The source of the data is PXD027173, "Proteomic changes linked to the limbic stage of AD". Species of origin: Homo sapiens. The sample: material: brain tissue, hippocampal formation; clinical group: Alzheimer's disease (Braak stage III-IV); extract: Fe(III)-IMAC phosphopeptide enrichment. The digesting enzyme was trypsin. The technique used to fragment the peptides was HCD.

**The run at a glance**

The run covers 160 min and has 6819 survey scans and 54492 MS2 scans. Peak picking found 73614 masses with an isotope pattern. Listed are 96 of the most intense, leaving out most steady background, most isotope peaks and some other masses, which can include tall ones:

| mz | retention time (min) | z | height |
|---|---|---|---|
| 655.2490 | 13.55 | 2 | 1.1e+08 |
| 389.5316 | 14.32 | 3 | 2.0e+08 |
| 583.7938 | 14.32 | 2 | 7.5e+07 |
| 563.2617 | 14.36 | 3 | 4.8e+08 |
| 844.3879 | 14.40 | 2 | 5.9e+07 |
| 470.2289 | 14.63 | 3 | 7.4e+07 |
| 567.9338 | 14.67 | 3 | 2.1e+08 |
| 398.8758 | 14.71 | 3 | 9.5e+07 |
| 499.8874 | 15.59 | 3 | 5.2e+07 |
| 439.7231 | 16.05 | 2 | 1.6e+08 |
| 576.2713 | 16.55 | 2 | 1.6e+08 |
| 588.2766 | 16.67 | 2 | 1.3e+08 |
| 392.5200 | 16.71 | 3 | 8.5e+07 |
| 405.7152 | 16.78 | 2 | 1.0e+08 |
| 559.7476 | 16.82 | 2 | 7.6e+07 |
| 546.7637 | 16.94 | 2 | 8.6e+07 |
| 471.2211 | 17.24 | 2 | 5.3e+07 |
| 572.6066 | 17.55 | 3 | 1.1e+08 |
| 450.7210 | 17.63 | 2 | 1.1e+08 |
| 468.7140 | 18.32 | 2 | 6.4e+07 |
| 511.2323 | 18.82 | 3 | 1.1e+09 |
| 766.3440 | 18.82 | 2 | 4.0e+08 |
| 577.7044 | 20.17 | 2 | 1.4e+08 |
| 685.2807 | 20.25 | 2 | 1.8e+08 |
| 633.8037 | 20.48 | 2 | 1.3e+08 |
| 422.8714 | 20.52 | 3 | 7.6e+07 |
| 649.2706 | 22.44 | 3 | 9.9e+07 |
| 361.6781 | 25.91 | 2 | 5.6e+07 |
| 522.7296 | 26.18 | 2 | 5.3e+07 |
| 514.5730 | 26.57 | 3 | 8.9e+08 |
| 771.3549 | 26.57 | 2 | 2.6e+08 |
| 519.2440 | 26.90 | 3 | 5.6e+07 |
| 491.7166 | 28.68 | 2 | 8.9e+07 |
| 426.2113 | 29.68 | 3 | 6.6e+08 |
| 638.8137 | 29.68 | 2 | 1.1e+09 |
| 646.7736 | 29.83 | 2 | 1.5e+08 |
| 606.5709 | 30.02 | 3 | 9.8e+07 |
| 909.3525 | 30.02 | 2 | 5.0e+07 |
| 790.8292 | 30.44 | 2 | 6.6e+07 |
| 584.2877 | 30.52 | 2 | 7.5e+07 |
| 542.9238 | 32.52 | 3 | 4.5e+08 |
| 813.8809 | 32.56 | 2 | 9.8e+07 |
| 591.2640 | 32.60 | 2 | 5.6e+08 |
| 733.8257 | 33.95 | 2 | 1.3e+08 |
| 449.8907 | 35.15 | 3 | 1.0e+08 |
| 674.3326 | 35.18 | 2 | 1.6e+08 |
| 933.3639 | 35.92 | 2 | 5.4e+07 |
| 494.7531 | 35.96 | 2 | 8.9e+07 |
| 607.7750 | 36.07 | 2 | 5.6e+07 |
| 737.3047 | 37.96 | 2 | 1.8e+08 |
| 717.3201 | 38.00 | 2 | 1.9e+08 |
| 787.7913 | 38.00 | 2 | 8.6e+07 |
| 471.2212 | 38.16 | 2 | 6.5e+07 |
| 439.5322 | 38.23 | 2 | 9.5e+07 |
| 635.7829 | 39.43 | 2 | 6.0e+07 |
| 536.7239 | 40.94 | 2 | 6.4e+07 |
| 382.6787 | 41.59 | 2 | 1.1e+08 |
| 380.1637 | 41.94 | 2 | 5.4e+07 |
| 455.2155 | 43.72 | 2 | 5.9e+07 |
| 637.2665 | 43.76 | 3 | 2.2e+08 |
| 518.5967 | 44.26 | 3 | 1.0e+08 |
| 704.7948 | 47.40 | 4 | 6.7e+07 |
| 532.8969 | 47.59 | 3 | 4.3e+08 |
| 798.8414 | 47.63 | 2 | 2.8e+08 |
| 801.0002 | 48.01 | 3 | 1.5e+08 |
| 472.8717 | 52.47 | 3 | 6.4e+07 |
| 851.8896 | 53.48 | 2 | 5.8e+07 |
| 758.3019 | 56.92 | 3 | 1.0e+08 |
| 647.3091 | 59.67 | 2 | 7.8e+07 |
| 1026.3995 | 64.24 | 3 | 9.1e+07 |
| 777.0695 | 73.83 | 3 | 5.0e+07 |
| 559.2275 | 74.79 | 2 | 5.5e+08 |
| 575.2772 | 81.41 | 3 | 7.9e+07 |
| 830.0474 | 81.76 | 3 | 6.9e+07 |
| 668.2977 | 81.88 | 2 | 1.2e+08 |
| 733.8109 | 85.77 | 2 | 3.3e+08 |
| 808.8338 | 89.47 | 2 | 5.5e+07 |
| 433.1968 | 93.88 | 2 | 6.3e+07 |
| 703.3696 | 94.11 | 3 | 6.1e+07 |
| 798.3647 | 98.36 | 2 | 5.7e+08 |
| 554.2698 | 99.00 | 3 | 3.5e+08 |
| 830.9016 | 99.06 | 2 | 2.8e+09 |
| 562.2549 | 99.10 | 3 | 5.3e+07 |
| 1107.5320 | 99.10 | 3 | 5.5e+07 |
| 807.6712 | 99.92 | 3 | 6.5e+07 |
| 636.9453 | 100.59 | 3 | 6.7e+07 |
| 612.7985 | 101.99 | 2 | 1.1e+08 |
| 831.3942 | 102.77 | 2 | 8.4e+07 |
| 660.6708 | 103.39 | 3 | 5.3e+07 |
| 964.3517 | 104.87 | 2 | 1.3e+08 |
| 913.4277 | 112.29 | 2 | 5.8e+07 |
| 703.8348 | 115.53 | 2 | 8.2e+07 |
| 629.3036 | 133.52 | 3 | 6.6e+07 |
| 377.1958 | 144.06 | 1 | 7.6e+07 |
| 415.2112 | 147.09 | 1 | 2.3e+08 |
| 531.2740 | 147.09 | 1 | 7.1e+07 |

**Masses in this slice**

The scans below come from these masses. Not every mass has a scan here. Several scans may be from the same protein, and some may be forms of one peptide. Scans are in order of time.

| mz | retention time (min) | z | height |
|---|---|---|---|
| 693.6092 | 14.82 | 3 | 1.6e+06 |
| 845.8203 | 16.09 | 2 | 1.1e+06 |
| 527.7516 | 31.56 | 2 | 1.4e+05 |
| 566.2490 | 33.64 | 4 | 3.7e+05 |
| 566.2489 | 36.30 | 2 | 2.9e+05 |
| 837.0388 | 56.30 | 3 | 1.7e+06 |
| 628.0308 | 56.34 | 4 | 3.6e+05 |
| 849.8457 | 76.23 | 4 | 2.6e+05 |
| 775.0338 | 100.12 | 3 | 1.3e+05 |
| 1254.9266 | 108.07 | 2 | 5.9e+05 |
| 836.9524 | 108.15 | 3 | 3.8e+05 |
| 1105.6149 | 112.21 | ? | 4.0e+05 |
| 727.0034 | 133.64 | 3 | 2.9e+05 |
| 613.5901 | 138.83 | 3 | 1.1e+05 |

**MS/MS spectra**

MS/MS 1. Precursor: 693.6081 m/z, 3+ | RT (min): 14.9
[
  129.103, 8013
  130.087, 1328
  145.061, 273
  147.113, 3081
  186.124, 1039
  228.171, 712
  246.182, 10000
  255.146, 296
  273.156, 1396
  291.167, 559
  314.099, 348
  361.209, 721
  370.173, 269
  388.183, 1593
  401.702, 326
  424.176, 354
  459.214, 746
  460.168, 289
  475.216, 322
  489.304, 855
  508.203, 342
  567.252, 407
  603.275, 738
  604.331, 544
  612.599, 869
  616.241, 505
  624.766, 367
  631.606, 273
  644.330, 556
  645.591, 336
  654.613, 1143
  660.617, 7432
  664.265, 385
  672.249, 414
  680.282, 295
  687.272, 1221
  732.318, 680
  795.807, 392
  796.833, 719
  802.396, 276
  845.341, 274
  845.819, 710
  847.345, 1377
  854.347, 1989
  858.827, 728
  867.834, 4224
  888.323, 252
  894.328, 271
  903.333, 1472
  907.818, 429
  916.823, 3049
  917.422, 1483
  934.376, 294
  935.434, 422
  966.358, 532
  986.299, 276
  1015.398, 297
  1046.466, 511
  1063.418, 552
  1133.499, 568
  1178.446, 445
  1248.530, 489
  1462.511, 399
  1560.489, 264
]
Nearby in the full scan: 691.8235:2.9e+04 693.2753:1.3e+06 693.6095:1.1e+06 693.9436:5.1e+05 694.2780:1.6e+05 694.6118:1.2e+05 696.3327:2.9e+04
Peptide matches:
  SGKN[+0.9840]SQEDSEDS[+79.9663]EDKDVK as its M+1 isotope (0.90)
Peaks accounted for: 147.113 y_1+; 246.182 y_2+; 361.209 y_3+; 489.304 y_4+; 604.331 y_5+; 1015.398 y_8+; 508.203 y_8++; 616.241 y_10++; 845.819 y_14++; 903.333 y_15++; 664.265 y_17+++; 145.061 b_2+; 273.156 b_3+; 388.183 b_4+; 475.216 b_5+; 603.275 b_6+; 732.318 b_7+; 847.345 b_8+; 424.176 b_8++; 934.376 b_9+; 1063.418 b_10+; 1178.446 b_11+; 916.823 b_16++; 966.358 b_17++; 129.103 y_1-H2O+; 130.087 y_1-NH3+; 228.171 y_2-H2O+; 802.396 y_7-H3PO4+; 401.702 y_7-H3PO4++; 917.422 y_8-H3PO4+; 459.214 y_8-H3PO4++; 1046.466 y_9-H3PO4+; 1133.499 y_10-H3PO4+; 567.252 y_10-H3PO4++; 1248.530 y_11-H3PO4+; 624.766 y_11-H3PO4++; 796.833 y_14-H3PO4++; 854.347 y_15-H3PO4++; 894.328 y_15-H2O++; 255.146 b_3-H2O+; 370.173 b_4-H2O+; 867.834 b_16-H3PO4++; 907.818 b_16-H2O++; 660.617 parent-H3PO4+++; 687.272 parent-H2O+++; 186.124 int. GK; 460.168 int. N[+0.9840]SQE

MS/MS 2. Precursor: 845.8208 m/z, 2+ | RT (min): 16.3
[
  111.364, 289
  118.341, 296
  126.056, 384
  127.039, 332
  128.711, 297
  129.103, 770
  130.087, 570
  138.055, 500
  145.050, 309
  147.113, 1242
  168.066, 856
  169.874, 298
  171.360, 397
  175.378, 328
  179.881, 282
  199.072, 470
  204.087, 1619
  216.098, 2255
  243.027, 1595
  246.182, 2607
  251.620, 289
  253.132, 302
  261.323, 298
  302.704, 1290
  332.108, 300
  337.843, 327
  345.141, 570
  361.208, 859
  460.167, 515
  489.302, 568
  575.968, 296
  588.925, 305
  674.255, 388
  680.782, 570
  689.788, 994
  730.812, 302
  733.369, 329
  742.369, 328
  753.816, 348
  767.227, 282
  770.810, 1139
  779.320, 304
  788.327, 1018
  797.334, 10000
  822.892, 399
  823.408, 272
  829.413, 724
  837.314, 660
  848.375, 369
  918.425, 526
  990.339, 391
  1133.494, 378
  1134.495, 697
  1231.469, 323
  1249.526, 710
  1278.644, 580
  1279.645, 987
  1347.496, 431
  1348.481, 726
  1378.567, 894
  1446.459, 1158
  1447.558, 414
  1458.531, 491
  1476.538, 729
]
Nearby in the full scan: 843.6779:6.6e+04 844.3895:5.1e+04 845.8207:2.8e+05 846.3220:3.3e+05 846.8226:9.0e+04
Peptide matches:
  SQEDSEDS[+79.9663]EDKDVK (0.65)
  SQEDS[+79.9663]EDSEDKDVK (0.35)
The fragments leave the site open.
Peaks accounted for (best match): 147.113 y_1+; 246.182 y_2+; 361.208 y_3+; 489.302 y_4+; 733.369 y_6+; 1231.469 y_10+; 216.098 b_2+; 345.141 b_3+; 460.167 b_4+; 129.103 y_1-H2O+; 130.087 y_1-NH3+; 1133.494 y_10-H3PO4+; 199.072 b_2-NH3+; 1347.496 b_12-H3PO4+; 837.314 parent-NH3++; 332.108 int. EDS

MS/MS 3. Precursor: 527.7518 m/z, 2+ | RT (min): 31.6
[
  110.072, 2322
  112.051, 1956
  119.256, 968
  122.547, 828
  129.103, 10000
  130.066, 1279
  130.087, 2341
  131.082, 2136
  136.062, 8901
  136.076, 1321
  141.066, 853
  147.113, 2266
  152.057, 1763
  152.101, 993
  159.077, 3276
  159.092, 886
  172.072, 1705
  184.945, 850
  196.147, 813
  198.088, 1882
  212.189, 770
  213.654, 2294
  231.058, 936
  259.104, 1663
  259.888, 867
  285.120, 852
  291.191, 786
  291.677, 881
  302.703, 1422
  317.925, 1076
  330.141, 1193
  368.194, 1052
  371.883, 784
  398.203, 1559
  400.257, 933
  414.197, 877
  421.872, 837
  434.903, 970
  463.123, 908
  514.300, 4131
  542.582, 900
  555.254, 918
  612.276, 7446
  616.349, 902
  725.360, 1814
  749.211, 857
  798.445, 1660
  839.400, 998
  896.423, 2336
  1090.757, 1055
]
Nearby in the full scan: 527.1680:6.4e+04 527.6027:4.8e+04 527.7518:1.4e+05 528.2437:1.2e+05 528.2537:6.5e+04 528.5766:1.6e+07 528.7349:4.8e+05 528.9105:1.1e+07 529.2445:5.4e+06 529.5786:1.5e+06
Peptide matches:
  ASGNLGNT[+79.9663]LK (0.99)
Peaks accounted for: 147.113 y_1+; 555.254 y_4+; 612.276 y_5+; 725.360 y_6+; 839.400 y_7+; 896.423 y_8+; 159.077 b_2+; 330.141 b_4+; 129.103 y_1-H2O+; 130.087 y_1-NH3+; 514.300 y_5-H3PO4+; 798.445 y_8-H3PO4+; 141.066 b_2-H2O+; 198.088 b_3-H2O+; 131.082 a_2+; 259.104 int. SGN

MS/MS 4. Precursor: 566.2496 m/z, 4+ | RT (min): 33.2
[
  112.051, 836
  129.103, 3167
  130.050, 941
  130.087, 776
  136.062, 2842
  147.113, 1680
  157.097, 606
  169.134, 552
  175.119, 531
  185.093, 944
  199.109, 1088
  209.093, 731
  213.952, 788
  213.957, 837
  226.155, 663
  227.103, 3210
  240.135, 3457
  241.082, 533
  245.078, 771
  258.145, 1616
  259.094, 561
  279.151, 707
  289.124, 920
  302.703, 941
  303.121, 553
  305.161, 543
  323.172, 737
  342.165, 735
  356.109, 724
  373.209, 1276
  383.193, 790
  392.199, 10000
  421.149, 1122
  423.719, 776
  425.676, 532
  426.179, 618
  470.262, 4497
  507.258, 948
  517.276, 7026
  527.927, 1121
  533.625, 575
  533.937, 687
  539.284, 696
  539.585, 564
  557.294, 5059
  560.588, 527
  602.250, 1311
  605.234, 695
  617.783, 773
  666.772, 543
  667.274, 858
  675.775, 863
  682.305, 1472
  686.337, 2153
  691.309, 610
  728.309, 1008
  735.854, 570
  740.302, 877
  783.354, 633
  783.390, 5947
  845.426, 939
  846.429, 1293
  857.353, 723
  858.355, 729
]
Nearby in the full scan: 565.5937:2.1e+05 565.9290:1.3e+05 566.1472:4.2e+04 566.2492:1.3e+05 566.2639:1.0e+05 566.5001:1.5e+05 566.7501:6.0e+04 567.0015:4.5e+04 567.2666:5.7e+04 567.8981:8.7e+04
Peptide matches:
  EKTPS[+79.9663]PKEEDEEPESPPEK (0.55)
  EKT[+79.9663]PSPKEEDEEPESPPEK (0.35)
The fragments leave the site open.
Peaks accounted for (best match): 147.113 y_1+; 373.209 y_3+; 470.262 y_4+; 557.294 y_5+; 279.151 y_5++; 686.337 y_6+; 783.390 y_7+; 392.199 y_7++; 258.145 b_2+; 675.775 b_11++; 740.302 b_12++; 129.103 y_1-H2O+; 130.087 y_1-NH3+; 539.284 y_5-H2O+; 383.193 y_7-H2O++; 240.135 b_2-H2O+; 342.165 b_3-NH3+; 605.234 b_5-H2O+; 303.121 b_5-H2O++; 602.250 b_10-H2O++; 666.772 b_11-H2O++; 691.309 b_12-H3PO4++; 157.097 int. SP-CO; 185.093 int. SP; 199.109 int. TP; 209.093 int. EP-H2O; 226.155 int. PK; 227.103 int. EP; 241.082 int. EE-H2O; 245.078 int. ED; 259.094 int. EE; 728.309 int. PKEEDE; 667.274 b_11-H2O++ isotope

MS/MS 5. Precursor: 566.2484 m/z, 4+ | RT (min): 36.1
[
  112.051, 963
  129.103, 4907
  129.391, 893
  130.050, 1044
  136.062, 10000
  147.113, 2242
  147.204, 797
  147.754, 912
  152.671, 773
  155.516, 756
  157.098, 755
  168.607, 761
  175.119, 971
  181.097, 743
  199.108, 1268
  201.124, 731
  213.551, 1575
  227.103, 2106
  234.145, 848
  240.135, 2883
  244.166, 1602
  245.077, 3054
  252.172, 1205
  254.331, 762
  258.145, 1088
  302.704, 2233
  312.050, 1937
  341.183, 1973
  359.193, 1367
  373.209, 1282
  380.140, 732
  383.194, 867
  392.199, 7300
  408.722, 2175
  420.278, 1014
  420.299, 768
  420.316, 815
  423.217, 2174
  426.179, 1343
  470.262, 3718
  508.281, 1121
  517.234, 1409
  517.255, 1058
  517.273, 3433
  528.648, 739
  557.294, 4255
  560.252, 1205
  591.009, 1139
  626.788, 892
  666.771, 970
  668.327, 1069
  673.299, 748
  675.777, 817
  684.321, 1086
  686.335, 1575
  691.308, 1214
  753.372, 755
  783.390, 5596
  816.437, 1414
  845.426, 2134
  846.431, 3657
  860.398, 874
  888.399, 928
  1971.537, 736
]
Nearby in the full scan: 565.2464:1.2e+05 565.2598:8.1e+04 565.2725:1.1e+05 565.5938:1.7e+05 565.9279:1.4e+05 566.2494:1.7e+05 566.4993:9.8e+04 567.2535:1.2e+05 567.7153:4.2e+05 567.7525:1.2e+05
Peptide matches:
  EKTPS[+79.9663]PKEEDEEPESPPEK (0.95)
Peaks accounted for: 147.113 y_1+; 373.209 y_3+; 470.262 y_4+; 557.294 y_5+; 686.335 y_6+; 783.390 y_7+; 392.199 y_7++; 258.145 b_2+; 359.193 b_3+; 675.777 b_11++; 129.103 y_1-H2O+; 668.327 y_6-H2O+; 383.194 y_7-H2O++; 240.135 b_2-H2O+; 341.183 b_3-H2O+; 626.788 b_11-H3PO4++; 666.771 b_11-H2O++; 691.308 b_12-H3PO4++

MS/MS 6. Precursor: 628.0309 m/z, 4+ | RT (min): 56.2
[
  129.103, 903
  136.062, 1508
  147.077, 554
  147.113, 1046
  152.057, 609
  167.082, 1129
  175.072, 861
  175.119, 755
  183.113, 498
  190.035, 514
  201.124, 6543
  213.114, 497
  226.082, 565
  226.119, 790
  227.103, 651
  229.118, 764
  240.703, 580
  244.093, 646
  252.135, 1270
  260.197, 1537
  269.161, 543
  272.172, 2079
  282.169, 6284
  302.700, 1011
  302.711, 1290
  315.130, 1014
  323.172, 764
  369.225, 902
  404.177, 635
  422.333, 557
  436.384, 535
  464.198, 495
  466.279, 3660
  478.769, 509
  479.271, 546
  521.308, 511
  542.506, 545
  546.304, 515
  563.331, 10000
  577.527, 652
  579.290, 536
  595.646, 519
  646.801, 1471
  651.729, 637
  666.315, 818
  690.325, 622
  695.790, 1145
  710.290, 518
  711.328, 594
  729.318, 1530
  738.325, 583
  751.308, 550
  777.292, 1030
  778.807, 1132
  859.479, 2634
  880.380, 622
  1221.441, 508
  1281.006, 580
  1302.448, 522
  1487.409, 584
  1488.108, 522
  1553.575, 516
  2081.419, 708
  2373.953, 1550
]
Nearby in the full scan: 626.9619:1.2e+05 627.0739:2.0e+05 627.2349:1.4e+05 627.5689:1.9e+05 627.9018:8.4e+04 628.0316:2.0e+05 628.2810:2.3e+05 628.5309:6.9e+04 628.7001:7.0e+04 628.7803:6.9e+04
Peptide matches:
  SSSAAS[+79.9663]SDDEREPPGPPGAAPPPPR (0.40)
  SSSAASS[+79.9663]DDEREPPGPPGAAPPPPR (0.40)
  SSS[+79.9663]AASSDDEREPPGPPGAAPPPPR (0.05)
The fragments leave the site open.
Peaks accounted for (best match): 175.119 y_1+; 272.172 y_2+; 369.225 y_3+; 466.279 y_4+; 563.331 y_5+; 282.169 y_5++; 859.479 y_9+; 478.769 y_10++; 175.072 b_2+; 404.177 b_5+; 1302.448 b_12+; 651.729 b_12++; 1553.575 b_15+; 777.292 b_15++; 546.304 y_5-NH3+; 244.093 b_3-H2O+; 315.130 b_4-H2O+; 147.077 a_2+; 226.119 int. PGA; 227.103 int. EP; 252.135 int. PPG; 323.172 int. PPGA; 479.271 y_10++ isotope

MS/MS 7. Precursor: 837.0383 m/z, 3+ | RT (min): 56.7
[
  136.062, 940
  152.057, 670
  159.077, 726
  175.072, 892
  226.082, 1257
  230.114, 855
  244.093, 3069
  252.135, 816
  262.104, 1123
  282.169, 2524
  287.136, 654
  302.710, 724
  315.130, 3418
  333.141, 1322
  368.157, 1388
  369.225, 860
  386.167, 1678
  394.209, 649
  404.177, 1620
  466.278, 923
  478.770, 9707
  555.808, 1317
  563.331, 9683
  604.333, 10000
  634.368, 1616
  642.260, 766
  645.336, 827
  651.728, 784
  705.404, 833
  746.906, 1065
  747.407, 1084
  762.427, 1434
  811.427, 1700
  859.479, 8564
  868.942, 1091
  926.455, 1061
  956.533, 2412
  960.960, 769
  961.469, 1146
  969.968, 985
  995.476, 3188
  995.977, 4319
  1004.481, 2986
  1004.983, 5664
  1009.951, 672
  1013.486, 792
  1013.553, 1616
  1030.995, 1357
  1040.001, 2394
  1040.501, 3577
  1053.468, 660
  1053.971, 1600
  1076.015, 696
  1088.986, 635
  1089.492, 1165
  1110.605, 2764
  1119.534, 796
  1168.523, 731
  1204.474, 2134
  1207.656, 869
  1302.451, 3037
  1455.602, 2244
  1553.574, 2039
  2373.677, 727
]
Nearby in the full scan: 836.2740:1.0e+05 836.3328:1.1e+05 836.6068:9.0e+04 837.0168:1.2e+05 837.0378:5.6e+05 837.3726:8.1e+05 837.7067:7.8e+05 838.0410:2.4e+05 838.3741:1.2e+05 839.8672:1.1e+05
Peptide matches:
  SSSAASS[+79.9663]DDEREPPGPPGAAPPPPR (0.95)
Peaks accounted for: 369.225 y_3+; 466.278 y_4+; 563.331 y_5+; 282.169 y_5++; 634.368 y_6+; 705.404 y_7+; 762.427 y_8+; 859.479 y_9+; 956.533 y_10+; 478.770 y_10++; 1013.553 y_11+; 1110.605 y_12+; 555.808 y_12++; 1207.656 y_13+; 604.333 y_13++; 746.906 y_15++; 811.427 y_16++; 868.942 y_17++; 926.455 y_18++; 1009.951 y_19++; 1053.468 y_20++; 1088.986 y_21++; 175.072 b_2+; 262.104 b_3+; 333.141 b_4+; 404.177 b_5+; 1302.451 b_12+; 651.728 b_12++; 1553.574 b_15+; 960.960 y_19-H3PO4++; 1004.481 y_20-H3PO4++; 1040.001 y_21-H3PO4++; 244.093 b_3-H2O+; 315.130 b_4-H2O+; 386.167 b_5-H2O+; 1204.474 b_12-H3PO4+; 1455.602 b_15-H3PO4+; 159.077 int. SA; 230.114 int. SAA; 252.135 int. PPG; 394.209 int. PPGAA; 747.407 y_15++ isotope; 961.469 y_19-H3PO4++ isotope; 1004.983 y_20-H3PO4++ isotope; 1040.501 y_21-H3PO4++ isotope; 1053.971 y_20++ isotope; 1089.492 y_21++ isotope

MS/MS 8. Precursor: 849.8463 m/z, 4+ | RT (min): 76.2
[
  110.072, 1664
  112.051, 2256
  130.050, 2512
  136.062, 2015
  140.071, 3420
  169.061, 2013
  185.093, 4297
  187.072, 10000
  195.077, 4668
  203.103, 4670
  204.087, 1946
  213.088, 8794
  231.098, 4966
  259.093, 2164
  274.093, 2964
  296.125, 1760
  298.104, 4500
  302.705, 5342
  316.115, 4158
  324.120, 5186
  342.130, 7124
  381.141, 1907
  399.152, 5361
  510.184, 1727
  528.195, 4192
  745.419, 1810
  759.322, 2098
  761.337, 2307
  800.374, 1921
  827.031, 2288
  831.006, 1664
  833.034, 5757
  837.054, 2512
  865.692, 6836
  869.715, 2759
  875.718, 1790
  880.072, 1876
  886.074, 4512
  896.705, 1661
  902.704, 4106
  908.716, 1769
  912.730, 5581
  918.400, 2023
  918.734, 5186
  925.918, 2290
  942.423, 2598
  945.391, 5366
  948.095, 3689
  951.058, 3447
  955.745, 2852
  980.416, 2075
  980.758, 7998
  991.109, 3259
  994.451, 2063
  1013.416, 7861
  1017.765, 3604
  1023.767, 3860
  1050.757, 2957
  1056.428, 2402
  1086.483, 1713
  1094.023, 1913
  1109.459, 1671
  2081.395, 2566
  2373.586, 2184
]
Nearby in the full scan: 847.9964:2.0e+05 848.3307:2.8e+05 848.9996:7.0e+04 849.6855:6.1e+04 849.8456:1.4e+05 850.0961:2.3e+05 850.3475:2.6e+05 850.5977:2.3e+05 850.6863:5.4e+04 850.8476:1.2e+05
Peptide matches:
  ETEGEEQSQYMHVGS[+79.9663]C[+57.0215]QHLS[+79.9663]SSAEELRK (0.10)
  ETEGEEQS[+79.9663]QYMHVGSC[+57.0215]QHLS[+79.9663]SSAEELRK (0.10)
  ETEGEEQSQYMHVGS[+79.9663]C[+57.0215]QHLSSS[+79.9663]AEELRK (0.05)
  ETEGEEQS[+79.9663]QYMHVGSC[+57.0215]QHLSSS[+79.9663]AEELRK (0.05)
The fragments leave the site open.
Peaks accounted for (best match): 745.419 y_6+; 1086.483 y_9+; 951.058 y_23+++; 231.098 b_2+; 213.088 b_2-H2O+; 342.130 b_3-H2O+; 399.152 b_4-H2O+; 528.195 b_5-H2O+; 203.103 a_2+; 110.072 imm(H)

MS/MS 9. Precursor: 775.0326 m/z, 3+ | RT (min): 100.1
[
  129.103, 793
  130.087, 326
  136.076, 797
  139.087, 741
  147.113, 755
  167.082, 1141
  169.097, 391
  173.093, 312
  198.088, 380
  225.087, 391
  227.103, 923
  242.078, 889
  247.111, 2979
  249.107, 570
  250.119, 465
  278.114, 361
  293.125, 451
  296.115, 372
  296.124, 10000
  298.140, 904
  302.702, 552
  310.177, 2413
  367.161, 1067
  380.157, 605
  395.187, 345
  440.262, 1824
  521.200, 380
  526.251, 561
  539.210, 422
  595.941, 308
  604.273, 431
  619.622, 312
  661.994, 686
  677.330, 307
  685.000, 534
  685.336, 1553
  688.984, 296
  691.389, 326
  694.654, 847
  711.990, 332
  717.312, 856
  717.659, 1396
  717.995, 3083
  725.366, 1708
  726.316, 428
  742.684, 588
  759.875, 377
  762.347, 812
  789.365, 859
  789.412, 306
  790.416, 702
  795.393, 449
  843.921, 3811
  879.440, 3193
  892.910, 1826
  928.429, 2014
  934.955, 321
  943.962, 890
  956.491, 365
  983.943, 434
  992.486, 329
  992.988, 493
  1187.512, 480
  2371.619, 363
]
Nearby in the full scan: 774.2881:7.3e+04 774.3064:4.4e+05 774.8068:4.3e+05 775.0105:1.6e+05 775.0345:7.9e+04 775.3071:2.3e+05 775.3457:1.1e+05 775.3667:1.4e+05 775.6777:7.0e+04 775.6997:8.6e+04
Peptide matches:
  KSDC[+57.0215]TGLPLSM[+15.9949]LTNPAT[+79.9663]PPAR (0.60)
Peaks accounted for: 440.262 y_4+; 789.365 y_7+; 395.187 y_7++; 762.347 b_7+; 691.389 y_7-H3PO4+

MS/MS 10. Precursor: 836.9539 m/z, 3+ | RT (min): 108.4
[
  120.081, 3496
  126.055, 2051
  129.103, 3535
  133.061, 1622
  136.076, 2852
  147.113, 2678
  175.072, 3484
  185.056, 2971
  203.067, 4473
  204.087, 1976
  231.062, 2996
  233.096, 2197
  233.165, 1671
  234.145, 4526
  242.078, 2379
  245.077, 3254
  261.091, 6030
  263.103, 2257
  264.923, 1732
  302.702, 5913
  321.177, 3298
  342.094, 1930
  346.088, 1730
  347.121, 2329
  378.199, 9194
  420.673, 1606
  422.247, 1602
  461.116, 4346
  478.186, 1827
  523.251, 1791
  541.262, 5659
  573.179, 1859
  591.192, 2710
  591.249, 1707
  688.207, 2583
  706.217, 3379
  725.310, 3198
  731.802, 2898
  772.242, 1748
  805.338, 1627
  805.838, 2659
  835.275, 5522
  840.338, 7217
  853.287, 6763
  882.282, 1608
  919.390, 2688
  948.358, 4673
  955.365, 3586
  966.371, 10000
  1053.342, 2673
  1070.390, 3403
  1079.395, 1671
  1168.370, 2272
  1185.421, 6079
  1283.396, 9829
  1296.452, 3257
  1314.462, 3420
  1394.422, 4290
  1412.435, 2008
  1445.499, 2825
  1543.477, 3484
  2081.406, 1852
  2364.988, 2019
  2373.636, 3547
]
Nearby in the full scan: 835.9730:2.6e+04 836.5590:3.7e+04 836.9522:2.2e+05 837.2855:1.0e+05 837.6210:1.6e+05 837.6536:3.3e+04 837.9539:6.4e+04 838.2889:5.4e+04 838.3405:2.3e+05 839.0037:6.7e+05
Peptide matches:
  DSGSDEDFLMEDDDDS[+79.9663]DYGSSK (0.99)
Peaks accounted for: 147.113 y_1+; 234.145 y_2+; 321.177 y_3+; 378.199 y_4+; 541.262 y_5+; 1053.342 y_9+; 1168.370 y_10+; 1283.396 y_11+; 1412.435 y_12+; 1543.477 y_13+; 772.242 y_13++; 203.067 b_2+; 347.121 b_4+; 591.192 b_6+; 706.217 b_7+; 853.287 b_8+; 966.371 b_9+; 129.103 y_1-H2O+; 523.251 y_5-H2O+; 725.310 y_7-H3PO4+; 840.338 y_8-H3PO4+; 420.673 y_8-H3PO4++; 955.365 y_9-H3PO4+; 478.186 y_9-H3PO4++; 1070.390 y_10-H3PO4+; 1185.421 y_11-H3PO4+; 1314.462 y_12-H3PO4+; 1394.422 y_12-H2O+; 1445.499 y_13-H3PO4+; 185.056 b_2-H2O+; 242.078 b_3-H2O+; 573.179 b_6-H2O+; 688.207 b_7-H2O+; 835.275 b_8-H2O+; 948.358 b_9-H2O+; 1079.395 b_10-H2O+; 175.072 a_2+; 231.062 int. DD; 233.096 int. ME-CO; 245.077 int. DE; 261.091 int. ME; 263.103 int. DF; 346.088 int. DDD; 461.116 int. DDDD; 120.081 imm(F); 136.076 imm(Y)

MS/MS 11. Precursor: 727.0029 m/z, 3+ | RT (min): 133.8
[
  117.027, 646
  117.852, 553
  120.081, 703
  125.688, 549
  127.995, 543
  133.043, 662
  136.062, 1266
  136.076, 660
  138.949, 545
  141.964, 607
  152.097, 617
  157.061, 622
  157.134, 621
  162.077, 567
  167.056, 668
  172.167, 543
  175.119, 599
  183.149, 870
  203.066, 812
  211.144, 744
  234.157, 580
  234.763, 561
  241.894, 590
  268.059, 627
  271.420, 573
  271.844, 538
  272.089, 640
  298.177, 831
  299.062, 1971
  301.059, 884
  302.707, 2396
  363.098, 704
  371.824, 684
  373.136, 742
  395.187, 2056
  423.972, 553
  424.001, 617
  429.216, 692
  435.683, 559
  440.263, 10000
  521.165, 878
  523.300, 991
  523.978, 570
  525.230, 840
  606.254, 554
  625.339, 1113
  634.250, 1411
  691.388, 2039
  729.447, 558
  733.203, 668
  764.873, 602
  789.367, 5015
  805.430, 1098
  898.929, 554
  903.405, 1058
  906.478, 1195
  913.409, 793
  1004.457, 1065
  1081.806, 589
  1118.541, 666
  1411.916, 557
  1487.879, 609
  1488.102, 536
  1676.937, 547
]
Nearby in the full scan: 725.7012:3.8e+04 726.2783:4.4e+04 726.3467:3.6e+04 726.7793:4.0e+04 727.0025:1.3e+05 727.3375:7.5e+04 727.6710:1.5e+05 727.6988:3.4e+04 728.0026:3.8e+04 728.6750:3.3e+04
Peptide matches:
  SDC[+57.0215]TGLPLSMLTNPAT[+79.9663]PPAR (0.99)
Peaks accounted for: 175.119 y_1+; 440.263 y_4+; 789.367 y_7+; 395.187 y_7++; 903.405 y_8+; 1004.457 y_9+; 203.066 b_2+; 363.098 b_3+; 521.165 b_5+; 634.250 b_6+; 523.300 y_5-H3PO4+; 691.388 y_7-H3PO4+; 805.430 y_8-H3PO4+; 906.478 y_9-H3PO4+; 764.873 y_14-NH3++; 913.409 b_9-H2O+; 606.254 a_6+; 183.149 int. LP-CO; 211.144 int. LP; 298.177 int. PLS; 429.216 int. PLSM; 133.043 imm(C(cam))

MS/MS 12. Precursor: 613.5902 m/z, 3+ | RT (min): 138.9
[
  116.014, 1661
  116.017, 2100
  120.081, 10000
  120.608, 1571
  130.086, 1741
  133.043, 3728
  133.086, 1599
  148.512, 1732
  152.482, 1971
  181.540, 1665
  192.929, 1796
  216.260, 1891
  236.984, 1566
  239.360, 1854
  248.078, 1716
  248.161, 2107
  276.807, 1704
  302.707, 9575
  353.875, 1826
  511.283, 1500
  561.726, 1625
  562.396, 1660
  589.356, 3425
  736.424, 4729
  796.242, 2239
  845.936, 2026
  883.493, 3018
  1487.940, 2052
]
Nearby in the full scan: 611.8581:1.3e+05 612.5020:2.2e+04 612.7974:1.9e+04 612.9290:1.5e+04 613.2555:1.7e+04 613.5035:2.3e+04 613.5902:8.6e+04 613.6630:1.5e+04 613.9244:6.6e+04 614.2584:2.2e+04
Peptide matches:
  APS[+79.9663]SDEEC[+57.0215]FFDLLTK (0.50)
  APSS[+79.9663]DEEC[+57.0215]FFDLLTK (0.40)
The fragments leave the site open.
Peaks accounted for (best match): 248.161 y_2+; 589.356 y_5+; 736.424 y_6+; 883.493 y_7+; 796.242 b_7+; 130.086 y_1-NH3+; 120.081 imm(F); 133.043 imm(C(cam))

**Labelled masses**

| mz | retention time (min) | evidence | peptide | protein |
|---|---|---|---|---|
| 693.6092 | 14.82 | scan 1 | SGKN[+0.9840]SQEDSEDS[+79.9663]EDKDVK as its M+1 isotope | NUCKS1 |
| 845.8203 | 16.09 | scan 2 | SQEDSEDS[+79.9663]EDKDVK (site uncertain) | NUCKS1 |
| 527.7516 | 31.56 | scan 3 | ASGNLGNT[+79.9663]LK | GPSM1 (or a close relative) |
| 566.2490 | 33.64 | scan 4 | EKTPS[+79.9663]PKEEDEEPESPPEK (site uncertain) | NUCKS1 |
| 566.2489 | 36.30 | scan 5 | EKTPS[+79.9663]PKEEDEEPESPPEK | NUCKS1 |
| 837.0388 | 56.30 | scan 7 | SSSAASS[+79.9663]DDEREPPGPPGAAPPPPR | PGBD5 |
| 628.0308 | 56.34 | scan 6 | SSSAAS[+79.9663]SDDEREPPGPPGAAPPPPR (site uncertain) | PGBD5 |
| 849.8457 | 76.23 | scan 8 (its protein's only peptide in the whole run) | ETEGEEQSQYMHVGS[+79.9663]C[+57.0215]QHLS[+79.9663]SSAEELRK (only a guess) | KCNA3, if the peptide is right (rests on one peptide) |
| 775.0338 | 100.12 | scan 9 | KSDC[+57.0215]TGLPLSM[+15.9949]LTNPAT[+79.9663]PPAR (uncertain) | PGBD5, if the peptide is right |
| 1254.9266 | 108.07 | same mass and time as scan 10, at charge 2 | DSGSDEDFLMEDDDDS[+79.9663]DYGSSK | NUCKS1 |
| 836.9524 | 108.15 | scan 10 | DSGSDEDFLMEDDDDS[+79.9663]DYGSSK | NUCKS1 |
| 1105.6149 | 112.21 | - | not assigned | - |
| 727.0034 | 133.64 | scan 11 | SDC[+57.0215]TGLPLSMLTNPAT[+79.9663]PPAR | PGBD5 |
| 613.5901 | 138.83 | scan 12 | APS[+79.9663]SDEEC[+57.0215]FFDLLTK (site uncertain) | GPSM1 |

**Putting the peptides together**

- Scans 1, 2, 4, 5 and 10: 4 peptides of Nuclear ubiquitous casein and cyclin-dependent kinase substrate 1 (NUCKS1, Q9H1E3). These scans cover residues 50-67, 129-150 and 200-218 of its 243 residues.
- Scans 3 and 12: 2 peptides of G-protein-signaling modulator 1 (GPSM1, Q86YR5). These scans cover residues 108-117 and 490-504 of its 675 residues. 1 of the peptides could also come from a close relative.
- Scans 6, 7 and 11: 2 peptides of PiggyBac transposable element-derived protein 5 (PGBD5, Q8N414). These scans cover residues 54-78 and 371-390 of its 524 residues. Scan 9 may belong here too.